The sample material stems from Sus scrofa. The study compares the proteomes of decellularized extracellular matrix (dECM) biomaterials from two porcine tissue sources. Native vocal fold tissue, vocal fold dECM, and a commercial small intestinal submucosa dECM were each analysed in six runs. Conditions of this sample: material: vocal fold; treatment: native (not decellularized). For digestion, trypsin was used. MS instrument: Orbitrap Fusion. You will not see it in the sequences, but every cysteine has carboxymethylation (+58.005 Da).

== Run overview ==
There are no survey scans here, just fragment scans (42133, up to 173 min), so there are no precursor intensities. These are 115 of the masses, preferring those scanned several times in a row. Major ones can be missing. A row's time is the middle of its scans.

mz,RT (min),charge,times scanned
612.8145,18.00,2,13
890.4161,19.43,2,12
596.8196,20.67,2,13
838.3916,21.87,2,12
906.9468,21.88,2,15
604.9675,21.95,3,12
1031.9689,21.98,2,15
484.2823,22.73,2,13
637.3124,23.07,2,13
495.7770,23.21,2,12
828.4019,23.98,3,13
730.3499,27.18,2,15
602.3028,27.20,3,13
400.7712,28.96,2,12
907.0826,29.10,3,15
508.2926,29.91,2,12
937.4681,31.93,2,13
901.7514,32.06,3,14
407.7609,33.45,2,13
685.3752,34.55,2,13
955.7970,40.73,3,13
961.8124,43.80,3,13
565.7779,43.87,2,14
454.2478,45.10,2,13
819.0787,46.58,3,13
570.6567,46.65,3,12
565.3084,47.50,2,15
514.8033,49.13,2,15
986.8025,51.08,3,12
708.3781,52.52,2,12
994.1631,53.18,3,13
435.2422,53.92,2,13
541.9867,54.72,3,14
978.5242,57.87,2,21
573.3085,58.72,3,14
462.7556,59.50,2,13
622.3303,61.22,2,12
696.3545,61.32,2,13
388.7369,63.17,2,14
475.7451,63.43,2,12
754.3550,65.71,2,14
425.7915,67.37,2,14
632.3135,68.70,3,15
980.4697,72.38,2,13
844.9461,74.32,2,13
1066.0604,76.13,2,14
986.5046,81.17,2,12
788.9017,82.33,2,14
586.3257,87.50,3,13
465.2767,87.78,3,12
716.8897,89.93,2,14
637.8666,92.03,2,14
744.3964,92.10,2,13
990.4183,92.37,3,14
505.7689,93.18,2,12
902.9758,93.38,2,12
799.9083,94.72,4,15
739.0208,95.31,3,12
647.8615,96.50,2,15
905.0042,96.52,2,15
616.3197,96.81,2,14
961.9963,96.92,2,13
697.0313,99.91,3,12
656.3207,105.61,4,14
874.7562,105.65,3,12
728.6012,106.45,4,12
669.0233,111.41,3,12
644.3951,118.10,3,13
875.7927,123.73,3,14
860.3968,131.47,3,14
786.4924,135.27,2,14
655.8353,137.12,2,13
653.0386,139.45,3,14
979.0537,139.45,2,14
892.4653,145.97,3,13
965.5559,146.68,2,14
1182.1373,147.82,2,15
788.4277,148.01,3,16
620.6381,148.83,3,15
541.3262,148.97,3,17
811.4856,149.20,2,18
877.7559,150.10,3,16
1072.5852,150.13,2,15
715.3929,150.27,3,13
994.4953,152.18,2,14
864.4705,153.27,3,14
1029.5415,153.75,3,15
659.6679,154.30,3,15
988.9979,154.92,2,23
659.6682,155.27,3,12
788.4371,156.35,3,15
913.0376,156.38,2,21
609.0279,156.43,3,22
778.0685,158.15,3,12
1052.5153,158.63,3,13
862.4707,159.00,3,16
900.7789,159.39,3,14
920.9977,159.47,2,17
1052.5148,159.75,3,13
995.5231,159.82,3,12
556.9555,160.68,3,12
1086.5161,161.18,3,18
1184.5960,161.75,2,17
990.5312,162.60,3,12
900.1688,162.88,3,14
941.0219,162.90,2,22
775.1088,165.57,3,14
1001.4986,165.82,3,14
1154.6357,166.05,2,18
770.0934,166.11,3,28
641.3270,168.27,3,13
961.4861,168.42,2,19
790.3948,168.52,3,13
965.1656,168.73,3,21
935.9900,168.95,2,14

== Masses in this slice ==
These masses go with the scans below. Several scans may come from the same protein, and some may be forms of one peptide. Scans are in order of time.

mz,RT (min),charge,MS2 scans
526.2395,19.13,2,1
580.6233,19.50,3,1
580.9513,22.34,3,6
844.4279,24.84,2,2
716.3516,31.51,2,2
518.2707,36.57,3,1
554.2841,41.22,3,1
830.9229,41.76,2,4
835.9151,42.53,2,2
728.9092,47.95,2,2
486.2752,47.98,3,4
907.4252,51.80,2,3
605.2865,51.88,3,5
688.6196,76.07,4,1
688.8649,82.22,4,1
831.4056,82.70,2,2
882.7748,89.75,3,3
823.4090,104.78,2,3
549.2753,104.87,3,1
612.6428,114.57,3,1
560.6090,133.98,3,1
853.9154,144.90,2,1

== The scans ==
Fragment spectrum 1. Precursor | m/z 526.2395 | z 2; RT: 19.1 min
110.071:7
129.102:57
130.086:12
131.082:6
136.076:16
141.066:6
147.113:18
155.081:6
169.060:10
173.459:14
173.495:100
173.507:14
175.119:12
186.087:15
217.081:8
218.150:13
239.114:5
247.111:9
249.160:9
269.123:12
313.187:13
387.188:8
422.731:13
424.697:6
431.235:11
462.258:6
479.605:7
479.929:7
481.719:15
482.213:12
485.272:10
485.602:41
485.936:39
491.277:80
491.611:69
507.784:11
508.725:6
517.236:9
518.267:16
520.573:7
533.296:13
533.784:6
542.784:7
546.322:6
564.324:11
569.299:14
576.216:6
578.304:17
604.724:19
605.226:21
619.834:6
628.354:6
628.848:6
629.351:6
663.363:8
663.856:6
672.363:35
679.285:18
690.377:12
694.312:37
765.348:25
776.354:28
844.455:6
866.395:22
Putative IDs: {"ANTACASLDK": 0.99}
Source protein: Myosin-13 (MYH13, A0A8D1LN01)
Peak assignments:
110.071:7 ?
129.102:57 y1-18
130.086:12 y1-17
131.082:6 ?
136.076:16 ?
141.066:6 ?
147.113:18 y1
155.081:6 ?
169.060:10 b2-17
173.459:14 ?
173.495:100 ?
173.507:14 ?
175.119:12 ?
186.087:15 b2
217.081:8 ?
218.150:13 ?
239.114:5 ?
247.111:9 ?
249.160:9 ?
269.123:12 b3-18
313.187:13 ?
387.188:8 ?
422.731:13 ?
424.697:6 y8-18^2
431.235:11 ?
462.258:6 y4
479.605:7 ?
479.929:7 ?
481.719:15 y9-18^2
482.213:12 y9-17^2
485.272:10 ?
485.602:41 ?
485.936:39 ?
491.277:80 ?
491.611:69 ?
507.784:11 ?
508.725:6 ?
517.236:9 prec-18^2
518.267:16 ?
520.573:7 ?
533.296:13 y5
533.784:6 ?
542.784:7 ?
546.322:6 ?
564.324:11 ?
569.299:14 ?
576.216:6 ?
578.304:17 ?
604.724:19 ?
605.226:21 ?
619.834:6 ?
628.354:6 ?
628.848:6 ?
629.351:6 ?
663.363:8 ?
663.856:6 ?
672.363:35 ?
679.285:18 ?
690.377:12 ?
694.312:37 y6
765.348:25 y7
776.354:28 ?
844.455:6 ?
866.395:22 y8

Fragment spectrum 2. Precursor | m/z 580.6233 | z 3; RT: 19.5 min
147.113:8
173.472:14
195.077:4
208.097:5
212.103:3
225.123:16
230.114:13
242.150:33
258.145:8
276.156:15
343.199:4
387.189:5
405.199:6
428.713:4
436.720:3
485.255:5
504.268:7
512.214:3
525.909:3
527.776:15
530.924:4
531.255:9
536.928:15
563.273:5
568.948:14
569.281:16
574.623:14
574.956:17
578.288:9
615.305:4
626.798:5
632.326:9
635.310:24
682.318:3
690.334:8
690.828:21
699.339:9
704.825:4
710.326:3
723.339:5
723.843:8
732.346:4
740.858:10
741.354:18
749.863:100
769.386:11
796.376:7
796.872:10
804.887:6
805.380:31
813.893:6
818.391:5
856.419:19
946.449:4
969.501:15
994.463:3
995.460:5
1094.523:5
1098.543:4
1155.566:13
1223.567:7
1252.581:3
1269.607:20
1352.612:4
Putative IDs: {"LQTQNGELSHQVEEK": 0.99}
Source protein: Myosin-13 (MYH13, A0A8D1LN01)
Peak assignments:
147.113:8 y1
173.472:14 ?
195.077:4 ?
208.097:5 ?
212.103:3 int QT-18
225.123:16 b2-17
230.114:13 int QT
242.150:33 b2
258.145:8 y2-18
276.156:15 y2
343.199:4 b3
387.189:5 y3-18
405.199:6 y3
428.713:4 y7^2
436.720:3 ?
485.255:5 y8^2
504.268:7 y4
512.214:3 ?
525.909:3 ?
527.776:15 ?
530.924:4 ?
531.255:9 ?
536.928:15 ?
563.273:5 ?
568.948:14 ?
569.281:16 y10-18^2
574.623:14 prec-18^3
574.956:17 prec-17^3
578.288:9 y10^2
615.305:4 y5-17
626.798:5 y11-17^2
632.326:9 y5
635.310:24 y11^2
682.318:3 ?
690.334:8 y12-18^2
690.828:21 y12-17^2
699.339:9 y12^2
704.825:4 ?
710.326:3 ?
723.339:5 ?
723.843:8 ?
732.346:4 ?
740.858:10 y13-18^2
741.354:18 y13-17^2
749.863:100 y13^2
769.386:11 y6
796.376:7 ?
796.872:10 ?
804.887:6 y14-18^2
805.380:31 y14-17^2
813.893:6 y14^2
818.391:5 ?
856.419:19 y7
946.449:4 ?
969.501:15 y8
994.463:3 ?
995.460:5 ?
1094.523:5 ?
1098.543:4 y9
1155.566:13 y10
1223.567:7 ?
1252.581:3 y11-17
1269.607:20 y11
1352.612:4 ?

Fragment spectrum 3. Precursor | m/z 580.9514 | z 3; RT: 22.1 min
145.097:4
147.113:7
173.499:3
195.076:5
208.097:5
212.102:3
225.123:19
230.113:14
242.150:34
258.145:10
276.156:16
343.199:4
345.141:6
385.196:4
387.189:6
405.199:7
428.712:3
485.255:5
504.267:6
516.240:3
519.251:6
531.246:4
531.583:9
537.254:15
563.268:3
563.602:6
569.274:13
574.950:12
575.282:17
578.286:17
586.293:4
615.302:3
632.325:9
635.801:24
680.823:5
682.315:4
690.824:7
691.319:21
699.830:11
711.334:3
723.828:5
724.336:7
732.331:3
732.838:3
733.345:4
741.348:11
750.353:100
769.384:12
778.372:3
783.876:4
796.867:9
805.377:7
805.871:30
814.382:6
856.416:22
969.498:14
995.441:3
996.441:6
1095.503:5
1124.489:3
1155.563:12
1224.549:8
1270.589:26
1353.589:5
Compared with scan 2, this peptide measures about 0.98 Da heavier. Shared peaks include that scan's y5, y6, y7, y7^2, y8, y8^2, y10 and y10^2. Shifted by that mass, divided by the ion's charge: that scan's y11 to 1270.589, y11^2 to 635.801, y12^2 to 699.830, y13^2 to 750.353, y14^2 to 814.382.
Putative IDs: {"LQTQN(deam)GELSHQVEEK": 0.99}
Source protein: Myosin-13 (MYH13, A0A8D1LN01)
Peak assignments:
145.097:4 ?
147.113:7 y1
173.499:3 ?
195.076:5 ?
208.097:5 ?
212.102:3 int QT-18
225.123:19 b2-17
230.113:14 int QT
242.150:34 b2
258.145:10 y2-18
276.156:16 y2
343.199:4 b3
345.141:6 int TQN(deam)
385.196:4 y6^2
387.189:6 y3-18
405.199:7 y3
428.712:3 y7^2
485.255:5 y8^2
504.267:6 y4
516.240:3 ?
519.251:6 ?
531.246:4 ?
531.583:9 ?
537.254:15 ?
563.268:3 ?
563.602:6 ?
569.274:13 ?
574.950:12 prec-18^3
575.282:17 prec-17^3
578.286:17 y10^2
586.293:4 ?
615.302:3 y5-17
632.325:9 y5
635.801:24 y11^2
680.823:5 ?
682.315:4 ?
690.824:7 y12-18^2
691.319:21 y12-17^2
699.830:11 y12^2
711.334:3 ?
723.828:5 ?
724.336:7 ?
732.331:3 ?
732.838:3 ?
733.345:4 b13^2
741.348:11 y13-18^2
750.353:100 y13^2
769.384:12 y6
778.372:3 ?
783.876:4 ?
796.867:9 ?
805.377:7 y14-18^2
805.871:30 y14-17^2
814.382:6 y14^2
856.416:22 y7
969.498:14 y8
995.441:3 ?
996.441:6 ?
1095.503:5 ?
1124.489:3 ?
1155.563:12 y10
1224.549:8 ?
1270.589:26 y11
1353.589:5 ?

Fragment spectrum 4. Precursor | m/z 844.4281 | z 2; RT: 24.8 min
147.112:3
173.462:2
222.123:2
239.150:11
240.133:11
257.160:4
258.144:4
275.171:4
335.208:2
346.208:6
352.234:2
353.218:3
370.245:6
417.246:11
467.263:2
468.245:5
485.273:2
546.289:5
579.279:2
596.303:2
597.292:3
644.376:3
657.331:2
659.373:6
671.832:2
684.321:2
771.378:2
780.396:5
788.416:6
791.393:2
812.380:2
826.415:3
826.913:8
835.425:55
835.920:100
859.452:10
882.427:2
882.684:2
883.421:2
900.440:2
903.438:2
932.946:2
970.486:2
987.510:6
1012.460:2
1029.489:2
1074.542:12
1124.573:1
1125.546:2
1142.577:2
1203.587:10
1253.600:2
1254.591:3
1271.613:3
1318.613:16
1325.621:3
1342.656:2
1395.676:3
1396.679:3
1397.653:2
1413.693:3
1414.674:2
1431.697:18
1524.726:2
Putative IDs: {"QKLDESQAELEAAQK": 0.99}
Source protein: Myosin-13 (MYH13, A0A8D1LN01)
Peak assignments:
147.112:3 y1
173.462:2 ?
222.123:2 ?
239.150:11 b2-18
240.133:11 b2-17
257.160:4 b2
258.144:4 y2-17
275.171:4 y2
335.208:2 ?
346.208:6 y3
352.234:2 b3-18
353.218:3 b3-17
370.245:6 b3
417.246:11 y4
467.263:2 b4-18
468.245:5 b4-17
485.273:2 b4
546.289:5 y5
579.279:2 ?
596.303:2 b5-18
597.292:3 b5-17
644.376:3 ?
657.331:2 ?
659.373:6 y6
671.832:2 b12^2
684.321:2 b6-17
771.378:2 b14^2
780.396:5 y14^2
788.416:6 y7
791.393:2 ?
812.380:2 b7-17
826.415:3 ?
826.913:8 ?
835.425:55 prec-18^2
835.920:100 prec-17^2
859.452:10 y8
882.427:2 b8-18
882.684:2 ?
883.421:2 b8-17
900.440:2 b8
903.438:2 ?
932.946:2 ?
970.486:2 y9-17
987.510:6 y9
1012.460:2 b9-17
1029.489:2 b9
1074.542:12 y10
1124.573:1 ?
1125.546:2 b10-17
1142.577:2 b10
1203.587:10 y11
1253.600:2 b11-18
1254.591:3 b11-17
1271.613:3 b11
1318.613:16 y12
1325.621:3 b12-17
1342.656:2 b12
1395.676:3 b13-18
1396.679:3 b13-18 M+1
1397.653:2 ?
1413.693:3 b13
1414.674:2 y13-17
1431.697:18 y13
1524.726:2 b14-17

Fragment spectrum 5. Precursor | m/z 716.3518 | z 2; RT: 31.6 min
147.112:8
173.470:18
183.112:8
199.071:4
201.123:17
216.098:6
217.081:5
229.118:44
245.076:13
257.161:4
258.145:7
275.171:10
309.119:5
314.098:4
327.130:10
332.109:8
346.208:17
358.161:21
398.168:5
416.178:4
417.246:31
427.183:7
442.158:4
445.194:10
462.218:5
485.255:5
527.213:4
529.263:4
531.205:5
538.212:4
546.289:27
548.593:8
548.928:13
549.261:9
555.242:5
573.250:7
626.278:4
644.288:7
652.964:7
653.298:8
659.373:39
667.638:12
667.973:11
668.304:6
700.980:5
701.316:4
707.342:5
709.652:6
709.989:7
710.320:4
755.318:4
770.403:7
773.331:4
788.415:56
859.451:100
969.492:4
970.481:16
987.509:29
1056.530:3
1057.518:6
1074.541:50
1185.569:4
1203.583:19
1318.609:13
Relative to scan 4, the neutral mass is about 256.15 Da lighter. The peaks in common include scan 4's y5, y6, y7, y8, y9, y10, y11 and y12. Shifted by that mass: that scan's b4 to 229.118 (b2 here), b8 to 644.288 (b6 here), b9 to 773.331 (b7 here).
Putative IDs: {"LDESQAELEAAQK": 0.99}
Source protein: Myosin-13 (MYH13, A0A8D1LN01)
Peak assignments:
147.112:8 y1
173.470:18 ?
183.112:8 ?
199.071:4 int ES-18
201.123:17 a2
216.098:6 int SQ
217.081:5 int ES
229.118:44 b2
245.076:13 int DE
257.161:4 y2-18
258.145:7 y2-17
275.171:10 y2
309.119:5 ?
314.098:4 int DES-18
327.130:10 ?
332.109:8 int DES
346.208:17 y3
358.161:21 b3
398.168:5 ?
416.178:4 int ESQA
417.246:31 y4
427.183:7 b4-18
442.158:4 ?
445.194:10 b4
462.218:5 ?
485.255:5 y9-18^2
527.213:4 ?
529.263:4 y5-17
531.205:5 ?
538.212:4 ?
546.289:27 y5
548.593:8 ?
548.928:13 ?
549.261:9 ?
555.242:5 b5-18
573.250:7 b5
626.278:4 b6-18
644.288:7 b6
652.964:7 ?
653.298:8 ?
659.373:39 y6
667.638:12 ?
667.973:11 ?
668.304:6 ?
700.980:5 ?
701.316:4 ?
707.342:5 prec-18^2
709.652:6 ?
709.989:7 ?
710.320:4 ?
755.318:4 b7-18
770.403:7 y7-18
773.331:4 b7
788.415:56 y7
859.451:100 y8
969.492:4 y9-18
970.481:16 y9-17
987.509:29 y9
1056.530:3 y10-18
1057.518:6 y10-17
1074.541:50 y10
1185.569:4 y11-18
1203.583:19 y11
1318.609:13 y12

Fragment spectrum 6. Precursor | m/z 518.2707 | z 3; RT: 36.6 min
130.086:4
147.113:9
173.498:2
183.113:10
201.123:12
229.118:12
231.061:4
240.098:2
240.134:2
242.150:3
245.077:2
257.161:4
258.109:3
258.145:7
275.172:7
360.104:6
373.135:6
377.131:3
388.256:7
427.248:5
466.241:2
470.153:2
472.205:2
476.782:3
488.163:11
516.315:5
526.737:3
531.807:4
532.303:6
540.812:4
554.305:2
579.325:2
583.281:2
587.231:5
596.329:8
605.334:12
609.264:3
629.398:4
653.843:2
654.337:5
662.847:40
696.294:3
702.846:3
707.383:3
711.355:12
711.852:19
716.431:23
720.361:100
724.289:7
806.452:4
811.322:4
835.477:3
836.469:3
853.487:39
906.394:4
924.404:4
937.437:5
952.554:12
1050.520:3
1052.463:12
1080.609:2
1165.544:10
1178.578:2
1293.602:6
Putative IDs: {"IDDEQVHSLQLQK": 0.99}
Source protein: Myosin-13 (MYH13, A0A8D1LN01)
Peak assignments:
130.086:4 y1-17
147.113:9 y1
173.498:2 ?
183.113:10 ?
201.123:12 a2
229.118:12 b2
231.061:4 int DD
240.098:2 int EQ-18
240.134:2 ?
242.150:3 int LQ
245.077:2 int DE
257.161:4 y2-18
258.109:3 int EQ
258.145:7 y2-17
275.172:7 y2
360.104:6 int DDE
373.135:6 int DEQ
377.131:3 ?
388.256:7 y3
427.248:5 y7^2
466.241:2 int HSLQ
470.153:2 ?
472.205:2 int DEQV
476.782:3 y8^2
488.163:11 int DDEQ
516.315:5 y4
526.737:3 ?
531.807:4 y9-18^2
532.303:6 y9-17^2
540.812:4 y9^2
554.305:2 ?
579.325:2 ?
583.281:2 b10^2
587.231:5 ?
596.329:8 y10-18^2
605.334:12 y10^2
609.264:3 ?
629.398:4 y5
653.843:2 y11-18^2
654.337:5 y11-17^2
662.847:40 y11^2
696.294:3 ?
702.846:3 ?
707.383:3 ?
711.355:12 y12-18^2
711.852:19 y12-17^2
716.431:23 y6
720.361:100 y12^2
724.289:7 ?
806.452:4 ?
811.322:4 ?
835.477:3 y7-18
836.469:3 y7-17
853.487:39 y7
906.394:4 b8-18
924.404:4 b8
937.437:5 ?
952.554:12 y8
1050.520:3 ?
1052.463:12 ?
1080.609:2 y9
1165.544:10 b10
1178.578:2 ?
1293.602:6 ?

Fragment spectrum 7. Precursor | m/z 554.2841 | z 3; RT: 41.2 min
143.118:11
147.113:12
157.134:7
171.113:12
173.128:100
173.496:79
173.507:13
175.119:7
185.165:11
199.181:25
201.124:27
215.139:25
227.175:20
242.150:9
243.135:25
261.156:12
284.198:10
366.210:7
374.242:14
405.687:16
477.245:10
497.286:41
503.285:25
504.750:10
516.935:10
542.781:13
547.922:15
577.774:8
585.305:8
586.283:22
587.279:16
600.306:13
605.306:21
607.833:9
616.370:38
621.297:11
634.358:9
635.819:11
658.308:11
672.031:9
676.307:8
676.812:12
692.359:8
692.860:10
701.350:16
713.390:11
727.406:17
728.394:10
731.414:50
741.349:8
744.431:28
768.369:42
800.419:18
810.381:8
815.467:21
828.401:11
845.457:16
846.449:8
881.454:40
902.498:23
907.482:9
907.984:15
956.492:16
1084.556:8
Putative IDs: {"LEEASGATSAQIELNK": 0.99}
Source protein: Myosin-13 (MYH13, A0A8D1LN01)
Peak assignments:
143.118:11 ?
147.113:12 y1
157.134:7 ?
171.113:12 ?
173.128:100 ?
173.496:79 ?
173.507:13 ?
175.119:7 ?
185.165:11 ?
199.181:25 ?
201.124:27 ?
215.139:25 a2
227.175:20 ?
242.150:9 ?
243.135:25 b2
261.156:12 y2
284.198:10 ?
366.210:7 ?
374.242:14 y3
405.687:16 ?
477.245:10 ?
497.286:41 ?
503.285:25 y4
504.750:10 ?
516.935:10 ?
542.781:13 ?
547.922:15 ?
577.774:8 ?
585.305:8 ?
586.283:22 ?
587.279:16 ?
600.306:13 ?
605.306:21 ?
607.833:9 ?
616.370:38 y5
621.297:11 ?
634.358:9 ?
635.819:11 ?
658.308:11 b7
672.031:9 ?
676.307:8 ?
676.812:12 ?
692.359:8 ?
692.860:10 ?
701.350:16 y14-17^2
713.390:11 ?
727.406:17 y6-17
728.394:10 ?
731.414:50 ?
741.349:8 b8-18
744.431:28 y6
768.369:42 ?
800.419:18 ?
810.381:8 ?
815.467:21 y7
828.401:11 ?
845.457:16 ?
846.449:8 ?
881.454:40 ?
902.498:23 y8
907.482:9 ?
907.984:15 ?
956.492:16 ?
1084.556:8 ?

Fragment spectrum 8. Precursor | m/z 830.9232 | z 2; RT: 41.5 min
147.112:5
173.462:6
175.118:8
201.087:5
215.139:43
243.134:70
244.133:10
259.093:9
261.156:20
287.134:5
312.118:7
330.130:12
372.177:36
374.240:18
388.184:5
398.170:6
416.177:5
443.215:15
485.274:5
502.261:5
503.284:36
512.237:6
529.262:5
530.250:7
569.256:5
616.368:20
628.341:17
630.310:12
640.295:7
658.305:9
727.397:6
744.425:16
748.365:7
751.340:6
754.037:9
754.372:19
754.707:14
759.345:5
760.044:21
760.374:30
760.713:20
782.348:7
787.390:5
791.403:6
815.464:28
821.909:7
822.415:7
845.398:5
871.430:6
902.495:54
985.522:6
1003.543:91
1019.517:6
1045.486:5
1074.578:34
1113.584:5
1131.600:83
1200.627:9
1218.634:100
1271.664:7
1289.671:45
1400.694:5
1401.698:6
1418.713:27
The same neutral mass as scan 7, in a different charge state and at about the same time. The peaks in common include scan 7's y1, y2, y3, y4, y5, y6, y7 and y8.
Putative IDs: {"LEEASGATSAQIELNK": 0.99}
Source protein: Myosin-13 (MYH13, A0A8D1LN01)
Peak assignments:
147.112:5 y1
173.462:6 ?
175.118:8 ?
201.087:5 int EA
215.139:43 a2
243.134:70 b2
244.133:10 y2-17
259.093:9 int EE
261.156:20 y2
287.134:5 int SAQ
312.118:7 int EEA-18
330.130:12 int EEA
372.177:36 b3
374.240:18 y3
388.184:5 int TSAQ
398.170:6 ?
416.177:5 ?
443.215:15 b4
485.274:5 y4-18
502.261:5 ?
503.284:36 y4
512.237:6 b5-18
529.262:5 ?
530.250:7 b5
569.256:5 b6-18
616.368:20 y5
628.341:17 ?
630.310:12 a7
640.295:7 b7-18
658.305:9 b7
727.397:6 y6-17
744.425:16 y6
748.365:7 ?
751.340:6 ?
754.037:9 ?
754.372:19 ?
754.707:14 ?
759.345:5 b8
760.044:21 ?
760.374:30 ?
760.713:20 ?
782.348:7 ?
787.390:5 ?
791.403:6 ?
815.464:28 y7
821.909:7 ?
822.415:7 prec-17^2
845.398:5 ?
871.430:6 ?
902.495:54 y8
985.522:6 ?
1003.543:91 y9
1019.517:6 ?
1045.486:5 b11
1074.578:34 y10
1113.584:5 y11-18
1131.600:83 y11
1200.627:9 y12-18
1218.634:100 y12
1271.664:7 y13-18
1289.671:45 y13
1400.694:5 b14
1401.698:6 y14-17
1418.713:27 y14

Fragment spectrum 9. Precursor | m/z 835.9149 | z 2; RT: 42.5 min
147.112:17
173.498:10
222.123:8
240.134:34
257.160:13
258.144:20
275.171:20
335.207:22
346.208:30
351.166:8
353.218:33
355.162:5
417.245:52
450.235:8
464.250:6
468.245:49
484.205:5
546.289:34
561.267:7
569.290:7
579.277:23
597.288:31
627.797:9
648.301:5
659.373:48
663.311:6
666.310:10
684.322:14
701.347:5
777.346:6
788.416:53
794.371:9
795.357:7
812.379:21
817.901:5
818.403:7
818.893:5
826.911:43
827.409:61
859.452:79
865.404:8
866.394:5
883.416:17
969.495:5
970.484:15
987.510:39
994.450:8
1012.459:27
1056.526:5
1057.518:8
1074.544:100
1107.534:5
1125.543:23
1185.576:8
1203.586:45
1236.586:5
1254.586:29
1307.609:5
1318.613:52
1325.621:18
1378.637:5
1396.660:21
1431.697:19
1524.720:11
Against scan 4, this peptide measures about 17.03 Da lighter. Shared peaks include that scan's y6, y7, y8, y9, y10, y11, y12 and y13. Shifted by that mass: that scan's b2 to 240.134, b3 to 353.218, b4 to 468.245, b8 to 883.416, b9 to 1012.459.
Putative IDs: {"(pyro)-QKLDESQAELEAAQK": 0.99}
Source protein: Myosin-13 (MYH13, A0A8D1LN01)
Peak assignments:
147.112:17 y1
173.498:10 ?
222.123:8 b2-18
240.134:34 b2
257.160:13 y2-18
258.144:20 y2-17
275.171:20 y2
335.207:22 b3-18
346.208:30 y3
351.166:8 ?
353.218:33 b3
355.162:5 ?
417.245:52 y4
450.235:8 b4-18
464.250:6 ?
468.245:49 b4
484.205:5 ?
546.289:34 y5
561.267:7 ?
569.290:7 a5
579.277:23 b5-18
597.288:31 b5
627.797:9 b11^2
648.301:5 ?
659.373:48 y6
663.311:6 b12^2
666.310:10 b6-18
684.322:14 b6
701.347:5 ?
777.346:6 ?
788.416:53 y7
794.371:9 b7-18
795.357:7 b7-17
812.379:21 b7
817.901:5 ?
818.403:7 ?
818.893:5 ?
826.911:43 prec-18^2
827.409:61 prec-17^2
859.452:79 y8
865.404:8 b8-18
866.394:5 b8-17
883.416:17 b8
969.495:5 y9-18
970.484:15 y9-17
987.510:39 y9
994.450:8 b9-18
1012.459:27 b9
1056.526:5 y10-18
1057.518:8 y10-17
1074.544:100 y10
1107.534:5 b10-18
1125.543:23 b10
1185.576:8 y11-18
1203.586:45 y11
1236.586:5 b11-18
1254.586:29 b11
1307.609:5 b12-18
1318.613:52 y12
1325.621:18 b12
1378.637:5 b13-18
1396.660:21 b13
1431.697:19 y13
1524.720:11 b14

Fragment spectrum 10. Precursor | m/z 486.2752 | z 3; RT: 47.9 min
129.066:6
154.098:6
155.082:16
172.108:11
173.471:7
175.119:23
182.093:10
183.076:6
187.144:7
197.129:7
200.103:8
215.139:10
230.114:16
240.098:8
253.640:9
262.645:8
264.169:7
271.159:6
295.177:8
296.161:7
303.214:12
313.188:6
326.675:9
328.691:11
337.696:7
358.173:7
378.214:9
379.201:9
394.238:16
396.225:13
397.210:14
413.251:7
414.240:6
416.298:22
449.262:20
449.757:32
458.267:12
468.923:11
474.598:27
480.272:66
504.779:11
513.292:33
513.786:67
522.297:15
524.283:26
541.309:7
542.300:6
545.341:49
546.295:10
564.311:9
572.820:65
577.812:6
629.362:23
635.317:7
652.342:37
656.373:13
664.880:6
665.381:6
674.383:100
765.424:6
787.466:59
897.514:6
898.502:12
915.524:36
Putative IDs: {"QALTQQLEELKR": 0.99}
Source protein: Myosin-13 (MYH13, A0A8D1LN01)
Peak assignments:
129.066:6 ?
154.098:6 ?
155.082:16 ?
172.108:11 a2
173.471:7 ?
175.119:23 y1
182.093:10 b2-18
183.076:6 b2-17
187.144:7 int LT-28
197.129:7 int LT-18
200.103:8 b2
215.139:10 int LT
230.114:16 int TQ
240.098:8 ?
253.640:9 ?
262.645:8 ?
264.169:7 y4-18^2
271.159:6 ?
295.177:8 b3-18
296.161:7 b3-17
303.214:12 y2
313.188:6 b3
326.675:9 ?
328.691:11 y5-18^2
337.696:7 y5^2
358.173:7 int TQQ
378.214:9 ?
379.201:9 ?
394.238:16 y6^2
396.225:13 b4-18
397.210:14 b4-17
413.251:7 ?
414.240:6 b4
416.298:22 y3
449.262:20 y7-18^2
449.757:32 y7-17^2
458.267:12 y7^2
468.923:11 ?
474.598:27 ?
480.272:66 prec-18^3
504.779:11 ?
513.292:33 y8-18^2
513.786:67 y8-17^2
522.297:15 y8^2
524.283:26 b5-18
541.309:7 ?
542.300:6 ?
545.341:49 y4
546.295:10 ?
564.311:9 y9-17^2
572.820:65 y9^2
577.812:6 ?
629.362:23 y10^2
635.317:7 ?
652.342:37 b6-18
656.373:13 y5-18
664.880:6 y11^2
665.381:6 y11^2 M+1
674.383:100 y5
765.424:6 b7-18
787.466:59 y6
897.514:6 y7-18
898.502:12 y7-17
915.524:36 y7

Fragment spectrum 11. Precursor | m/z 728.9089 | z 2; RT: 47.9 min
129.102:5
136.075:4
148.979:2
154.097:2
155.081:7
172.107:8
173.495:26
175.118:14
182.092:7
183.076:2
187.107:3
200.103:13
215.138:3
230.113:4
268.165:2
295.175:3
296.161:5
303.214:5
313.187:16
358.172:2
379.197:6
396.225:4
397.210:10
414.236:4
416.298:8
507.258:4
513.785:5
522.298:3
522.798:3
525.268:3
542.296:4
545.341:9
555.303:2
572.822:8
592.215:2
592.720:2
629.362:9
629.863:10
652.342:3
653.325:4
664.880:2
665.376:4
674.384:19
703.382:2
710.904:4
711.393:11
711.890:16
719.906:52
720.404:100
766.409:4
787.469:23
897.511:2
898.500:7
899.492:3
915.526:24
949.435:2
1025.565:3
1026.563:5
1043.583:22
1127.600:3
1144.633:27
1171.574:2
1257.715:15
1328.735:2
The same neutral mass as scan 10, in a different charge state and at about the same time. The peaks in common include scan 10's y4, y5, y6, y7, y8^2, y9^2, y10^2 and y11^2.
Putative IDs: {"QALTQQLEELKR": 0.99}
Source protein: Myosin-13 (MYH13, A0A8D1LN01)
Peak assignments:
129.102:5 ?
136.075:4 ?
148.979:2 ?
154.097:2 ?
155.081:7 ?
172.107:8 a2
173.495:26 ?
175.118:14 y1
182.092:7 b2-18
183.076:2 b2-17
187.107:3 ?
200.103:13 b2
215.138:3 int LT
230.113:4 int TQ
268.165:2 ?
295.175:3 b3-18
296.161:5 b3-17
303.214:5 y2
313.187:16 b3
358.172:2 int TQQ
379.197:6 ?
396.225:4 b4-18
397.210:10 b4-17
414.236:4 b4
416.298:8 y3
507.258:4 ?
513.785:5 y8-17^2
522.298:3 y8^2
522.798:3 y8^2 M+1
525.268:3 b5-17
542.296:4 b5
545.341:9 y4
555.303:2 ?
572.822:8 y9^2
592.215:2 ?
592.720:2 ?
629.362:9 y10^2
629.863:10 y10^2 M+1
652.342:3 b6-18
653.325:4 b6-17
664.880:2 y11^2
665.376:4 ?
674.384:19 y5
703.382:2 ?
710.904:4 ?
711.393:11 ?
711.890:16 ?
719.906:52 prec-18^2
720.404:100 ?
766.409:4 b7-17
787.469:23 y6
897.511:2 y7-18
898.500:7 y7-17
899.492:3 ?
915.526:24 y7
949.435:2 ?
1025.565:3 y8-18
1026.563:5 y8-17
1043.583:22 y8
1127.600:3 y9-17
1144.633:27 y9
1171.574:2 ?
1257.715:15 y10
1328.735:2 ?

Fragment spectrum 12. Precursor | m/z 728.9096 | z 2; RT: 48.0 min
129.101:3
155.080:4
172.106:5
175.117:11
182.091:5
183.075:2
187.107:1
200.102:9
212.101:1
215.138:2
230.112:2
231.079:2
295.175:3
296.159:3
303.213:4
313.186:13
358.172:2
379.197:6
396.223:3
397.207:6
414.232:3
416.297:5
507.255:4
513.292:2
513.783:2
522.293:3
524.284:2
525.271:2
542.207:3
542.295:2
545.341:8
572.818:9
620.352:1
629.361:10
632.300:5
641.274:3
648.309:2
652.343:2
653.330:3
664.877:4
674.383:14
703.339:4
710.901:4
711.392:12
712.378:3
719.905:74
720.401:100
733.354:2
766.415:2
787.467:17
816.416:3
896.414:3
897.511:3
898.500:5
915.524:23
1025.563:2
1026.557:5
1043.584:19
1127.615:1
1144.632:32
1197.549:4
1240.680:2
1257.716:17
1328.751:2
Same neutral mass as scan 10, at another charge and at about the same time. The peaks in common include scan 10's y4, y5, y6, y7, y8^2, y9^2, y10^2 and y11^2.
Putative IDs: {"QALTQQLEELKR": 0.99}
Source protein: Myosin-13 (MYH13, A0A8D1LN01)
Peak assignments:
129.101:3 ?
155.080:4 ?
172.106:5 a2
175.117:11 y1
182.091:5 b2-18
183.075:2 b2-17
187.107:1 ?
200.102:9 b2
212.101:1 int TQ-18
215.138:2 int LT
230.112:2 int TQ
231.079:2 ?
295.175:3 b3-18
296.159:3 b3-17
303.213:4 y2
313.186:13 b3
358.172:2 int TQQ
379.197:6 ?
396.223:3 b4-18
397.207:6 b4-17
414.232:3 b4
416.297:5 y3
507.255:4 ?
513.292:2 y8-18^2
513.783:2 y8-17^2
522.293:3 y8^2
524.284:2 b5-18
525.271:2 b5-17
542.207:3 ?
542.295:2 b5
545.341:8 y4
572.818:9 y9^2
620.352:1 y10-18^2
629.361:10 y10^2
632.300:5 ?
641.274:3 ?
648.309:2 ?
652.343:2 b6-18
653.330:3 b6-17
664.877:4 y11^2
674.383:14 y5
703.339:4 ?
710.901:4 ?
711.392:12 ?
712.378:3 ?
719.905:74 prec-18^2
720.401:100 prec-17^2
733.354:2 ?
766.415:2 b7-17
787.467:17 y6
816.416:3 ?
896.414:3 ?
897.511:3 y7-18
898.500:5 y7-17
915.524:23 y7
1025.563:2 y8-18
1026.557:5 y8-17
1043.584:19 y8
1127.615:1 y9-17
1144.632:32 y9
1197.549:4 ?
1240.680:2 y10-17
1257.716:17 y10
1328.751:2 y11

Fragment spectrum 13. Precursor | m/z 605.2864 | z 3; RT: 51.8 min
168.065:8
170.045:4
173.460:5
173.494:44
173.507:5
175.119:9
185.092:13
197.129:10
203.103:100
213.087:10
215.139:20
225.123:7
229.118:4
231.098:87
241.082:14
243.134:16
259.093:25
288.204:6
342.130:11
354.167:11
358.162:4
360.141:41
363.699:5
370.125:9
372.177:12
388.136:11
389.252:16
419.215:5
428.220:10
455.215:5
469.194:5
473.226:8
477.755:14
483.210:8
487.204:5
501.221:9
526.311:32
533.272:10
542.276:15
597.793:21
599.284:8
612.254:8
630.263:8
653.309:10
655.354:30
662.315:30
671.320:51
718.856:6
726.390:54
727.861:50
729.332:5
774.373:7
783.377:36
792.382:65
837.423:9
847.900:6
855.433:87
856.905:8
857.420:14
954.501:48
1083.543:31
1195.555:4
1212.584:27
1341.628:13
Putative IDs: {"TEELEEEVEAEHTLR": 0.99}
Source protein: Myosin-13 (MYH13, A0A8D1LN01)
Peak assignments:
168.065:8 ?
170.045:4 ?
173.460:5 ?
173.494:44 ?
173.507:5 ?
175.119:9 y1
185.092:13 ?
197.129:10 int TL-18
203.103:100 a2
213.087:10 b2-18
215.139:20 int TL
225.123:7 int EL-18
229.118:4 int EV
231.098:87 b2
241.082:14 int EE-18
243.134:16 int EL
259.093:25 int EE
288.204:6 y2
342.130:11 b3-18
354.167:11 int EEL-18
358.162:4 int EEV
360.141:41 b3
363.699:5 y6^2
370.125:9 int EEE-18
372.177:12 int EEL
388.136:11 int EEE
389.252:16 y3
419.215:5 y7-18^2
428.220:10 y7^2
455.215:5 b4-18
469.194:5 ?
473.226:8 b4
477.755:14 y8^2
483.210:8 ?
487.204:5 int EEEV
501.221:9 int EELE
526.311:32 y4
533.272:10 y9-18^2
542.276:15 y9^2
597.793:21 y10-18^2
599.284:8 prec-18^3
612.254:8 ?
630.263:8 ?
653.309:10 ?
655.354:30 y5
662.315:30 y11-18^2
671.320:51 y11^2
718.856:6 y12-18^2
726.390:54 y6
727.861:50 y12^2
729.332:5 ?
774.373:7 ?
783.377:36 y13-18^2
792.382:65 y13^2
837.423:9 y7-18
847.900:6 y14-18^2
855.433:87 y7
856.905:8 y14^2
857.420:14 ?
954.501:48 y8
1083.543:31 y9
1195.555:4 y10-17
1212.584:27 y10
1341.628:13 y11

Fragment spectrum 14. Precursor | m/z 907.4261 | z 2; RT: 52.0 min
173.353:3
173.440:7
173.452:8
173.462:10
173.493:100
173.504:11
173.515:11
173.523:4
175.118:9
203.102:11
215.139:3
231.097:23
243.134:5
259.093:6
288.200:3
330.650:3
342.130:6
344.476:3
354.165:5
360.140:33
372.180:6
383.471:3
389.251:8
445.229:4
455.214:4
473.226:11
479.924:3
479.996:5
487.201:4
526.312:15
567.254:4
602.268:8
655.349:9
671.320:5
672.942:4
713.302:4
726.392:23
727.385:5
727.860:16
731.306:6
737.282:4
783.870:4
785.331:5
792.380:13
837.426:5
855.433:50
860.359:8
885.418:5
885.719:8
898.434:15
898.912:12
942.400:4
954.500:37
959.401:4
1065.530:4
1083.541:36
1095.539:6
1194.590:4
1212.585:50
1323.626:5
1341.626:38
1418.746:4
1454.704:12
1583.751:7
The same neutral mass as scan 13, at another charge and at about the same time. Shared peaks include that scan's y7, y8, y9, y10, y11, y11^2, y12^2 and y13^2.
Putative IDs: {"TEELEEEVEAEHTLR": 0.99}
Source protein: Myosin-13 (MYH13, A0A8D1LN01)
Peak assignments:
173.353:3 ?
173.440:7 ?
173.452:8 ?
173.462:10 ?
173.493:100 ?
173.504:11 ?
173.515:11 ?
173.523:4 ?
175.118:9 y1
203.102:11 a2
215.139:3 int TL
231.097:23 b2
243.134:5 int EL
259.093:6 int EE
288.200:3 y2
330.650:3 ?
342.130:6 b3-18
344.476:3 ?
354.165:5 ?
360.140:33 b3
372.180:6 ?
383.471:3 ?
389.251:8 y3
445.229:4 a4
455.214:4 b4-18
473.226:11 b4
479.924:3 ?
479.996:5 ?
487.201:4 int EEEV
526.312:15 y4
567.254:4 ?
602.268:8 b5
655.349:9 y5
671.320:5 y11^2
672.942:4 ?
713.302:4 b12^2
726.392:23 y6
727.385:5 ?
727.860:16 y12^2
731.306:6 b6
737.282:4 ?
783.870:4 y13-17^2
785.331:5 ?
792.380:13 y13^2
837.426:5 y7-18
855.433:50 y7
860.359:8 b7
885.418:5 ?
885.719:8 ?
898.434:15 prec-18^2
898.912:12 prec-17^2
942.400:4 ?
954.500:37 y8
959.401:4 ?
1065.530:4 y9-18
1083.541:36 y9
1095.539:6 ?
1194.590:4 y10-18
1212.585:50 y10
1323.626:5 y11-18
1341.626:38 y11
1418.746:4 ?
1454.704:12 y12
1583.751:7 y13

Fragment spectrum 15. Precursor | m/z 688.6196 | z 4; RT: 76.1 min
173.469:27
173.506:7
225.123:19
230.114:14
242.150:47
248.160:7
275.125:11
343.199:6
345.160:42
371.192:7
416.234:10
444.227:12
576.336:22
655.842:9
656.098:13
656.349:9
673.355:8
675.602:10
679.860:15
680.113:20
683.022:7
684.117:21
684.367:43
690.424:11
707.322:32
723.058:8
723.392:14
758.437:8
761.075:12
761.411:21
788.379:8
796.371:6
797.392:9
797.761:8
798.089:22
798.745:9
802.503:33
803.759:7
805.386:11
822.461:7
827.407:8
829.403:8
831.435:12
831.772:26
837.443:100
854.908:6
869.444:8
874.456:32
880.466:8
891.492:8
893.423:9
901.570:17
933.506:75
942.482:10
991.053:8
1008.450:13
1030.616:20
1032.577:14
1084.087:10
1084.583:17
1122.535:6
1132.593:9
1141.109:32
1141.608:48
Compared with scan 2, the neutral mass is about 1011.60 Da heavier. Shared peaks include scan 2's b2 and b3. Shifted by that mass, divided by the ion's charge: that scan's y8^2 to 991.053 (y17^2 here), y10^2 to 1084.087 (y19^2 here), y11^2 to 1141.109 (y20^2 here).
Putative IDs: {"LQTQNGELSHQVEEKEVLISQLTK": 0.99}
Source protein: Myosin-13 (MYH13, A0A8D1LN01)
Peak assignments:
173.469:27 ?
173.506:7 ?
225.123:19 b2-17
230.114:14 int QT
242.150:47 b2
248.160:7 y2
275.125:11 ?
343.199:6 b3
345.160:42 ?
371.192:7 ?
416.234:10 ?
444.227:12 ?
576.336:22 y5
655.842:9 ?
656.098:13 ?
656.349:9 ?
673.355:8 ?
675.602:10 ?
679.860:15 ?
680.113:20 ?
683.022:7 ?
684.117:21 prec-18^4
684.367:43 prec-17^4
690.424:11 ?
707.322:32 ?
723.058:8 y19^3
723.392:14 y19^3 M+1
758.437:8 y13^2
761.075:12 y20^3
761.411:21 y20^3 M+1
788.379:8 b14-18^2
796.371:6 ?
797.392:9 ?
797.761:8 ?
798.089:22 ?
798.745:9 ?
802.503:33 y7
803.759:7 y21^3
805.386:11 ?
822.461:7 y14^2
827.407:8 ?
829.403:8 ?
831.435:12 ?
831.772:26 ?
837.443:100 y22^3
854.908:6 ?
869.444:8 ?
874.456:32 ?
880.466:8 ?
891.492:8 ?
893.423:9 ?
901.570:17 y8
933.506:75 ?
942.482:10 ?
991.053:8 y17^2
1008.450:13 ?
1030.616:20 y9
1032.577:14 ?
1084.087:10 y19^2
1084.583:17 y19^2 M+1
1122.535:6 ?
1132.593:9 y20-17^2
1141.109:32 y20^2
1141.608:48 y20^2 M+1
Probably mixed in: VDGVVQSSGILDSVTEQDSK (3+, m/z 688.34): b4 (371.192), y6 (707.322), b9 (829.403), y8 (893.423), y9 (1008.450)

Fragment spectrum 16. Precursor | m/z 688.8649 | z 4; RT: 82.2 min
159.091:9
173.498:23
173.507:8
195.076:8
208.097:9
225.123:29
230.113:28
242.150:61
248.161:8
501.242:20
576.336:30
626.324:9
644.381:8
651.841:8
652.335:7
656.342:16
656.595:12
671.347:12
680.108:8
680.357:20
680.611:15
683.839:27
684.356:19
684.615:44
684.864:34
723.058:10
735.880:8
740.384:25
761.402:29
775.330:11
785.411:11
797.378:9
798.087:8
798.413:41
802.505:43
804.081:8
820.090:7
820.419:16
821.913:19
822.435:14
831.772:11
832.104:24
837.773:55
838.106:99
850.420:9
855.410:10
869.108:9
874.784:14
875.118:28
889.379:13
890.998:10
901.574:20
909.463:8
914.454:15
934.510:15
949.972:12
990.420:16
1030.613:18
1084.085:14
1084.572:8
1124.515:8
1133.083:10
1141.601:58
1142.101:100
Against scan 15, this peptide measures about 0.98 Da heavier. The peaks in common include scan 15's b2, y2, y5, y7, y8, y9, y19^2 and y19^3. Moved by the same mass, divided by the ion's charge: that scan's y20^2 to 1141.601, y20^3 to 761.402, y21^3 to 804.081, y22^3 to 837.773.
Putative IDs: {"LQTQN(deam)GELSHQVEEKEVLISQLTK": 0.95}
Source protein: Myosin-13 (MYH13, A0A8D1LN01)
Peak assignments:
159.091:9 ?
173.498:23 ?
173.507:8 ?
195.076:8 ?
208.097:9 ?
225.123:29 b2-17
230.113:28 ?
242.150:61 b2
248.161:8 y2
501.242:20 ?
576.336:30 y5
626.324:9 ?
644.381:8 y11^2
651.841:8 ?
652.335:7 ?
656.342:16 ?
656.595:12 ?
671.347:12 ?
680.108:8 ?
680.357:20 ?
680.611:15 ?
683.839:27 ?
684.356:19 ?
684.615:44 prec-17^4
684.864:34 prec-17^4 M+1
723.058:10 y19^3
735.880:8 ?
740.384:25 ?
761.402:29 y20^3
775.330:11 ?
785.411:11 ?
797.378:9 ?
798.087:8 ?
798.413:41 ?
802.505:43 y7
804.081:8 y21^3
820.090:7 ?
820.419:16 ?
821.913:19 ?
822.435:14 ?
831.772:11 ?
832.104:24 ?
837.773:55 y22^3
838.106:99 y22^3 M+1
850.420:9 ?
855.410:10 ?
869.108:9 ?
874.784:14 ?
875.118:28 ?
889.379:13 ?
890.998:10 y15^2
901.574:20 y8
909.463:8 ?
914.454:15 ?
934.510:15 y16^2
949.972:12 ?
990.420:16 ?
1030.613:18 y9
1084.085:14 y19^2
1084.572:8 ?
1124.515:8 ?
1133.083:10 y20-17^2
1141.601:58 y20^2
1142.101:100 y20^2 M+1

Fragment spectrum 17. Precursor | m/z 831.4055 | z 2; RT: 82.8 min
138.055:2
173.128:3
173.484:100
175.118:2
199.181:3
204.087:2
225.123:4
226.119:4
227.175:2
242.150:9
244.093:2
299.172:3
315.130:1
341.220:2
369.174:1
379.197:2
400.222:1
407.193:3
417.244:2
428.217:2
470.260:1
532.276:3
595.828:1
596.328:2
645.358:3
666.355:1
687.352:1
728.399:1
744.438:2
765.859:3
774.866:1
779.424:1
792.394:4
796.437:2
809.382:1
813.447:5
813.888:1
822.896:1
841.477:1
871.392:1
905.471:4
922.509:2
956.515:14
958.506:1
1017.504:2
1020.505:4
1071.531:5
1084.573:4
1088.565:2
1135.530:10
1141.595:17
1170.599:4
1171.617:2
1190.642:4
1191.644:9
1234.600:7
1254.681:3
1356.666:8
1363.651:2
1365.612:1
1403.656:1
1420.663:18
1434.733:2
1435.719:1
Putative IDs: {"LQGEVDDLM(ox)LDLER": 0.99}
Source protein: Myosin-13 (MYH13, A0A8D1LN01)
Peak assignments:
138.055:2 ?
173.128:3 ?
173.484:100 ?
175.118:2 y1
199.181:3 ?
204.087:2 ?
225.123:4 b2-17
226.119:4 ?
227.175:2 ?
242.150:9 b2
244.093:2 ?
299.172:3 b3
315.130:1 int QGE
341.220:2 ?
369.174:1 ?
379.197:2 ?
400.222:1 y3-17
407.193:3 ?
417.244:2 y3
428.217:2 b4
470.260:1 ?
532.276:3 y4
595.828:1 ?
596.328:2 ?
645.358:3 y5
666.355:1 ?
687.352:1 ?
728.399:1 y6-64
744.438:2 ?
765.859:3 y13-18^2
774.866:1 y13^2
779.424:1 ?
792.394:4 y6
796.437:2 ?
809.382:1 ?
813.447:5 ?
813.888:1 ?
822.896:1 prec-17^2
841.477:1 y7-64
871.392:1 ?
905.471:4 y7
922.509:2 ?
956.515:14 ?
958.506:1 ?
1017.504:2 ?
1020.505:4 y8
1071.531:5 y9-64
1084.573:4 ?
1088.565:2 ?
1135.530:10 y9
1141.595:17 ?
1170.599:4 y10-64
1171.617:2 ?
1190.642:4 ?
1191.644:9 ?
1234.600:7 y10
1254.681:3 ?
1356.666:8 y12-64
1363.651:2 y11
1365.612:1 ?
1403.656:1 ?
1420.663:18 y12
1434.733:2 ?
1435.719:1 ?

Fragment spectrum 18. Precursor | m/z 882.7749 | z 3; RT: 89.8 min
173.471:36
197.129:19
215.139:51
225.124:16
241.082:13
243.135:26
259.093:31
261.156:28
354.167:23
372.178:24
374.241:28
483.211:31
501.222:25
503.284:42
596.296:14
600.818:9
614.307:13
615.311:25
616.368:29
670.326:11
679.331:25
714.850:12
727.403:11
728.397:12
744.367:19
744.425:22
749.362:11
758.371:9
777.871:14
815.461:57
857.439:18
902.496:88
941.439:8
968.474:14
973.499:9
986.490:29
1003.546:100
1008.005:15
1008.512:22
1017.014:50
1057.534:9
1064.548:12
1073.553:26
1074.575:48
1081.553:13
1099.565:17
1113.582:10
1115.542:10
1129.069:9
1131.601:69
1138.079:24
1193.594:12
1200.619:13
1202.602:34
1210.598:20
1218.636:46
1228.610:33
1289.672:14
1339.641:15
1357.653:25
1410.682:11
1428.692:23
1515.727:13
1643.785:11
Compared with scan 8, the neutral mass is about 985.47 Da heavier. Recurring here: that scan's y6, y7, y8, y9, y10, y11, y12 and y13. Moved by the same mass: that scan's b2 to 1228.610 (b10 here), b3 to 1357.653 (b11 here), b4 to 1428.692 (b12 here), b5 to 1515.727 (b13 here), b7 to 1643.785 (b15 here).
Putative IDs: {"ELEEISERLEEASGATSAQIELNK": 0.99}
Source protein: Myosin-13 (MYH13, A0A8D1LN01)
Peak assignments:
173.471:36 ?
197.129:19 ?
215.139:51 a2
225.124:16 b2-18
241.082:13 int EE-18
243.135:26 b2
259.093:31 int EE
261.156:28 y2
354.167:23 b3-18
372.178:24 b3
374.241:28 y3
483.211:31 b4-18
501.222:25 b4
503.284:42 y4
596.296:14 b5-18
600.818:9 y12-18^2
614.307:13 b5
615.311:25 ?
616.368:29 y5
670.326:11 b11-18^2
679.331:25 b11^2
714.850:12 b12^2
727.403:11 y6-17
728.397:12 ?
744.367:19 ?
744.425:22 y6
749.362:11 b13-18^2
758.371:9 b13^2
777.871:14 b14-18^2
815.461:57 y7
857.439:18 ?
902.496:88 y8
941.439:8 ?
968.474:14 b8-18
973.499:9 y18^2
986.490:29 b8
1003.546:100 y9
1008.005:15 y19-18^2
1008.512:22 y19-17^2
1017.014:50 y19^2
1057.534:9 ?
1064.548:12 y20-18^2
1073.553:26 y20^2
1074.575:48 y10
1081.553:13 b9-18
1099.565:17 b9
1113.582:10 y11-18
1115.542:10 ?
1129.069:9 y21-18^2
1131.601:69 y11
1138.079:24 y21^2
1193.594:12 b22^2
1200.619:13 y12-18
1202.602:34 y22^2
1210.598:20 b10-18
1218.636:46 y12
1228.610:33 b10
1289.672:14 y13
1339.641:15 b11-18
1357.653:25 b11
1410.682:11 b12-18
1428.692:23 b12
1515.727:13 b13
1643.785:11 b15

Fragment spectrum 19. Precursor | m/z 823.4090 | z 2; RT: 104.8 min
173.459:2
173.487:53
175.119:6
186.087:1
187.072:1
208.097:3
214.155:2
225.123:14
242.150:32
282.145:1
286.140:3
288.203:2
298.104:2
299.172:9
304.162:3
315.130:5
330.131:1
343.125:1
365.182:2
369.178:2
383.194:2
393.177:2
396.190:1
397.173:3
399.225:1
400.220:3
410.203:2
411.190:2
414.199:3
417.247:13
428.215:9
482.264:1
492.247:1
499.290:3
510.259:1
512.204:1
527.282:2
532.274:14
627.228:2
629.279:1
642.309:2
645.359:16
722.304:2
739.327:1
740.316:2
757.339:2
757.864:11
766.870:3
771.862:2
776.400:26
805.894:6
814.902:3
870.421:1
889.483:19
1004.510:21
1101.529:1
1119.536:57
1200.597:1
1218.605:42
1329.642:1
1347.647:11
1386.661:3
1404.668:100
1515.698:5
Relative to scan 17, this peptide measures about 15.99 Da lighter. The peaks in common include that scan's b2, b3, b4, y1, y3, y4 and y5. Shifted by that mass: that scan's y6 to 776.400, y7 to 889.483, y8 to 1004.510, y9 to 1119.536, y10 to 1218.605.
Putative IDs: {"LQGEVDDLMLDLER": 0.99}
Source protein: Myosin-13 (MYH13, A0A8D1LN01)
Peak assignments:
173.459:2 ?
173.487:53 ?
175.119:6 y1
186.087:1 int QG
187.072:1 int GE
208.097:3 ?
214.155:2 a2
225.123:14 b2-17
242.150:32 b2
282.145:1 b3-17
286.140:3 int GEV
288.203:2 ?
298.104:2 ?
299.172:9 b3
304.162:3 y2
315.130:5 int QGE
330.131:1 int VDD
343.125:1 ?
365.182:2 ?
369.178:2 ?
383.194:2 ?
393.177:2 ?
396.190:1 ?
397.173:3 ?
399.225:1 ?
400.220:3 y3-17
410.203:2 b4-18
411.190:2 b4-17
414.199:3 int QGEV
417.247:13 y3
428.215:9 b4
482.264:1 ?
492.247:1 ?
499.290:3 a5
510.259:1 b5-17
512.204:1 ?
527.282:2 b5
532.274:14 y4
627.228:2 ?
629.279:1 ?
642.309:2 b6
645.359:16 y5
722.304:2 ?
739.327:1 b7-18
740.316:2 b7-17
757.339:2 b7
757.864:11 y13-18^2
766.870:3 y13^2
771.862:2 ?
776.400:26 y6
805.894:6 ?
814.902:3 prec-17^2
870.421:1 b8
889.483:19 y7
1004.510:21 y8
1101.529:1 y9-18
1119.536:57 y9
1200.597:1 y10-18
1218.605:42 y10
1329.642:1 y11-18
1347.647:11 y11
1386.661:3 y12-18
1404.668:100 y12
1515.698:5 y13-17

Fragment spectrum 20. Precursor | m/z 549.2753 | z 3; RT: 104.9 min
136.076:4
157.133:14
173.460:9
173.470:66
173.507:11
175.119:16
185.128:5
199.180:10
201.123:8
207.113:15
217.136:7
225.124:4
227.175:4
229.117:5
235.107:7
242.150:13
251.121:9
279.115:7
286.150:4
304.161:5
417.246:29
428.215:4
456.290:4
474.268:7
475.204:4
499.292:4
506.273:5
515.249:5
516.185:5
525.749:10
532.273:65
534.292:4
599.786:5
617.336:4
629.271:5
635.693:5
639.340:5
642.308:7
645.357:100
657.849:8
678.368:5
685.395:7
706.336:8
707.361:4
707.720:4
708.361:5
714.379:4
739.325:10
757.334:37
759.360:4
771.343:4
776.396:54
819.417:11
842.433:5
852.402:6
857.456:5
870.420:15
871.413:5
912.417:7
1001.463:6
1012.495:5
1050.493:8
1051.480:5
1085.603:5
Same neutral mass as scan 19, in a different charge state and at about the same time. Recurring here: that scan's b7, b8, y1, y2, y3, y4, y5 and y6.
Putative IDs: {"LQGEVDDLMLDLER": 0.99}
Source protein: Myosin-13 (MYH13, A0A8D1LN01)
Peak assignments:
136.076:4 ?
157.133:14 ?
173.460:9 ?
173.470:66 ?
173.507:11 ?
175.119:16 y1
185.128:5 ?
199.180:10 ?
201.123:8 int EV-28
207.113:15 ?
217.136:7 ?
225.124:4 b2-17
227.175:4 ?
229.117:5 int EV
235.107:7 ?
242.150:13 b2
251.121:9 ?
279.115:7 ?
286.150:4 y2-18
304.161:5 y2
417.246:29 y3
428.215:4 b4
456.290:4 ?
474.268:7 ?
475.204:4 ?
499.292:4 ?
506.273:5 ?
515.249:5 y4-17
516.185:5 ?
525.749:10 ?
532.273:65 y4
534.292:4 ?
599.786:5 ?
617.336:4 ?
629.271:5 ?
635.693:5 ?
639.340:5 ?
642.308:7 b6
645.357:100 y5
657.849:8 ?
678.368:5 ?
685.395:7 ?
706.336:8 ?
707.361:4 ?
707.720:4 ?
708.361:5 ?
714.379:4 ?
739.325:10 b7-18
757.334:37 b7
759.360:4 ?
771.343:4 ?
776.396:54 y6
819.417:11 ?
842.433:5 ?
852.402:6 b8-18
857.456:5 ?
870.420:15 b8
871.413:5 ?
912.417:7 ?
1001.463:6 b9
1012.495:5 ?
1050.493:8 ?
1051.480:5 ?
1085.603:5 ?

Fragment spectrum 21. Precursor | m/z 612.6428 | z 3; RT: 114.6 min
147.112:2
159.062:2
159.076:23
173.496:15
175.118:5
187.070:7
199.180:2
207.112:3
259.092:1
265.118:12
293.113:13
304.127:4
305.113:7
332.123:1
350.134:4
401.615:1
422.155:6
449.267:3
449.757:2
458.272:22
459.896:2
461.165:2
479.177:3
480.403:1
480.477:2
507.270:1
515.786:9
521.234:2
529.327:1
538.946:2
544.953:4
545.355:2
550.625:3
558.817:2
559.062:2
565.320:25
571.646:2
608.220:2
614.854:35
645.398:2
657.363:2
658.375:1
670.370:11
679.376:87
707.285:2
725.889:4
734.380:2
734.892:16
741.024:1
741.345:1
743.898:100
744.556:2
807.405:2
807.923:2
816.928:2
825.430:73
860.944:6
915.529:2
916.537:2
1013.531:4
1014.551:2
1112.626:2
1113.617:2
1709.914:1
Putative IDs: {"N(deam)AYEEVVDQLETLRR": 0.99}
Source protein: Myosin-13 (MYH13, A0A8D1LN01)
Peak assignments:
147.112:2 ?
159.062:2 ?
159.076:23 a2
173.496:15 ?
175.118:5 y1
187.070:7 b2
199.180:2 ?
207.112:3 ?
259.092:1 int EE
265.118:12 int YE-28
293.113:13 int YE
304.127:4 ?
305.113:7 ?
332.123:1 b3-18
350.134:4 b3
401.615:1 ?
422.155:6 int YEE
449.267:3 y7-18^2
449.757:2 y7-17^2
458.272:22 y7^2
459.896:2 ?
461.165:2 b4-18
479.177:3 b4
480.403:1 ?
480.477:2 ?
507.270:1 y8-17^2
515.786:9 y8^2
521.234:2 ?
529.327:1 ?
538.946:2 ?
544.953:4 ?
545.355:2 y4
550.625:3 y13^3
558.817:2 ?
559.062:2 ?
565.320:25 y9^2
571.646:2 ?
608.220:2 b5
614.854:35 y10^2
645.398:2 ?
657.363:2 y5-17
658.375:1 ?
670.370:11 y11-18^2
679.376:87 y11^2
707.285:2 b6
725.889:4 ?
734.380:2 ?
734.892:16 y12-18^2
741.024:1 ?
741.345:1 ?
743.898:100 y12^2
744.556:2 ?
807.405:2 ?
807.923:2 ?
816.928:2 ?
825.430:73 y13^2
860.944:6 y14^2
915.529:2 y7
916.537:2 y7 M+1
1013.531:4 y8-17
1014.551:2 ?
1112.626:2 ?
1113.617:2 ?
1709.914:1 ?

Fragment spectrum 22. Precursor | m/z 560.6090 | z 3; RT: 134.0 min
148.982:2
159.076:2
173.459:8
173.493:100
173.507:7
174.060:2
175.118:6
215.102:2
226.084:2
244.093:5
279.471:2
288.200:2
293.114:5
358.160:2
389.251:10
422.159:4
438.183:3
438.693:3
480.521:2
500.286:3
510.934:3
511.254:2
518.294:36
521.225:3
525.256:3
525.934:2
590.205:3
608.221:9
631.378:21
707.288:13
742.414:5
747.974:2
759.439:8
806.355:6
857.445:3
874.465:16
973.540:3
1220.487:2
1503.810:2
Relative to scan 21, this peptide measures about 156.10 Da lighter. The peaks in common include that scan's b5, b6 and y1. Shifted by that mass: that scan's y4 to 389.251 (y3 here), y7 to 759.439 (y6 here).
Putative IDs: {"N(deam)AYEEVVDQLETLR": 0.98}
Source protein: Myosin-13 (MYH13, A0A8D1LN01)
Peak assignments:
148.982:2 ?
159.076:2 a2
173.459:8 ?
173.493:100 ?
173.507:7 ?
174.060:2 ?
175.118:6 y1
215.102:2 int VD
226.084:2 ?
244.093:5 int DQ
279.471:2 ?
288.200:2 y2
293.114:5 int YE
358.160:2 int EEV
389.251:10 y3
422.159:4 int YEE
438.183:3 ?
438.693:3 ?
480.521:2 ?
500.286:3 y4-18
510.934:3 ?
511.254:2 ?
518.294:36 y4
521.225:3 int YEEV
525.256:3 ?
525.934:2 ?
590.205:3 b5-18
608.221:9 b5
631.378:21 y5
707.288:13 b6
742.414:5 y6-17
747.974:2 ?
759.439:8 y6
806.355:6 b7
857.445:3 y7-17
874.465:16 y7
973.540:3 y8
1220.487:2 ?
1503.810:2 ?

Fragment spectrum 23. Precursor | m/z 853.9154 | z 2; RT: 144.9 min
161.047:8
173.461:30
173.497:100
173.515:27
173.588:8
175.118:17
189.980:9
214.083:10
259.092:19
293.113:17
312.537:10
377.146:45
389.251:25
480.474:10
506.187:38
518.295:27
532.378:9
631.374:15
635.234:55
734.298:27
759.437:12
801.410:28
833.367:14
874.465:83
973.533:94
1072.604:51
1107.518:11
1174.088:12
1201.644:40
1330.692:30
Against scan 22, this peptide measures about 27.01 Da heavier. Recurring here: that scan's y1, y3, y4, y5, y6, y7 and y8. Shifted by that mass: that scan's b5 to 635.234, b6 to 734.298, b7 to 833.367.
Putative IDs: {"(fo)-NAYEEVVDQLETLR": 0.90}
Source protein: Myosin-13 (MYH13, A0A8D1LN01)
Peak assignments:
161.047:8 ?
173.461:30 ?
173.497:100 ?
173.515:27 ?
173.588:8 ?
175.118:17 y1
189.980:9 ?
214.083:10 b2
259.092:19 int EE
293.113:17 int YE
312.537:10 ?
377.146:45 b3
389.251:25 y3
480.474:10 ?
506.187:38 b4
518.295:27 y4
532.378:9 ?
631.374:15 y5
635.234:55 b5
734.298:27 b6
759.437:12 y6
801.410:28 ?
833.367:14 b7
874.465:83 y7
973.533:94 y8
1072.604:51 y9
1107.518:11 ?
1174.088:12 ?
1201.644:40 y10
1330.692:30 y11

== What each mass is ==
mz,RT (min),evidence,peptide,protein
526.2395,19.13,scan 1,ANTACASLDK,MYH13
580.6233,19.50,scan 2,LQTQNGELSHQVEEK,MYH13
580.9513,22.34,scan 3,LQTQN(deam)GELSHQVEEK,MYH13
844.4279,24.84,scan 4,QKLDESQAELEAAQK,MYH13
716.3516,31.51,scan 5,LDESQAELEAAQK,MYH13
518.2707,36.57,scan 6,IDDEQVHSLQLQK,MYH13
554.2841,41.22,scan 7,LEEASGATSAQIELNK,MYH13
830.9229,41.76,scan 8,LEEASGATSAQIELNK,MYH13
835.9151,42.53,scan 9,(pyro)-QKLDESQAELEAAQK,MYH13
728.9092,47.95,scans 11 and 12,QALTQQLEELKR,MYH13
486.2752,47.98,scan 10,QALTQQLEELKR,MYH13
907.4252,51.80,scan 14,TEELEEEVEAEHTLR,MYH13
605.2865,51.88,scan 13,TEELEEEVEAEHTLR,MYH13
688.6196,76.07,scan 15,LQTQNGELSHQVEEKEVLISQLTK,MYH13
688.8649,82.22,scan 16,LQTQN(deam)GELSHQVEEKEVLISQLTK,MYH13
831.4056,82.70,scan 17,LQGEVDDLM(ox)LDLER,MYH13
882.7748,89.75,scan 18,ELEEISERLEEASGATSAQIELNK,MYH13
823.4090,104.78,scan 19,LQGEVDDLMLDLER,MYH13
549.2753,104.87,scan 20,LQGEVDDLMLDLER,MYH13
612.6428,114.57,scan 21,N(deam)AYEEVVDQLETLRR,MYH13
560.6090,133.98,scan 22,N(deam)AYEEVVDQLETLR,MYH13
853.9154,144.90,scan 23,(fo)-NAYEEVVDQLETLR,MYH13

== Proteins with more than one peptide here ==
- Scans 1, 2, 3, 4, 5, 6, 7, 8, 9, 10, 11, 12, 13, 14, 15, 16, 17, 18, 19, 20, 21, 22 and 23: 13 peptides of Myosin-13 (MYH13, A0A8D1LN01). These scans cover residues 1098-1110, 1119-1133, 1146-1169, 1284-1307, 1310-1321, 1425-1448, 1462-1476 and 1490-1504 of its 1938 residues.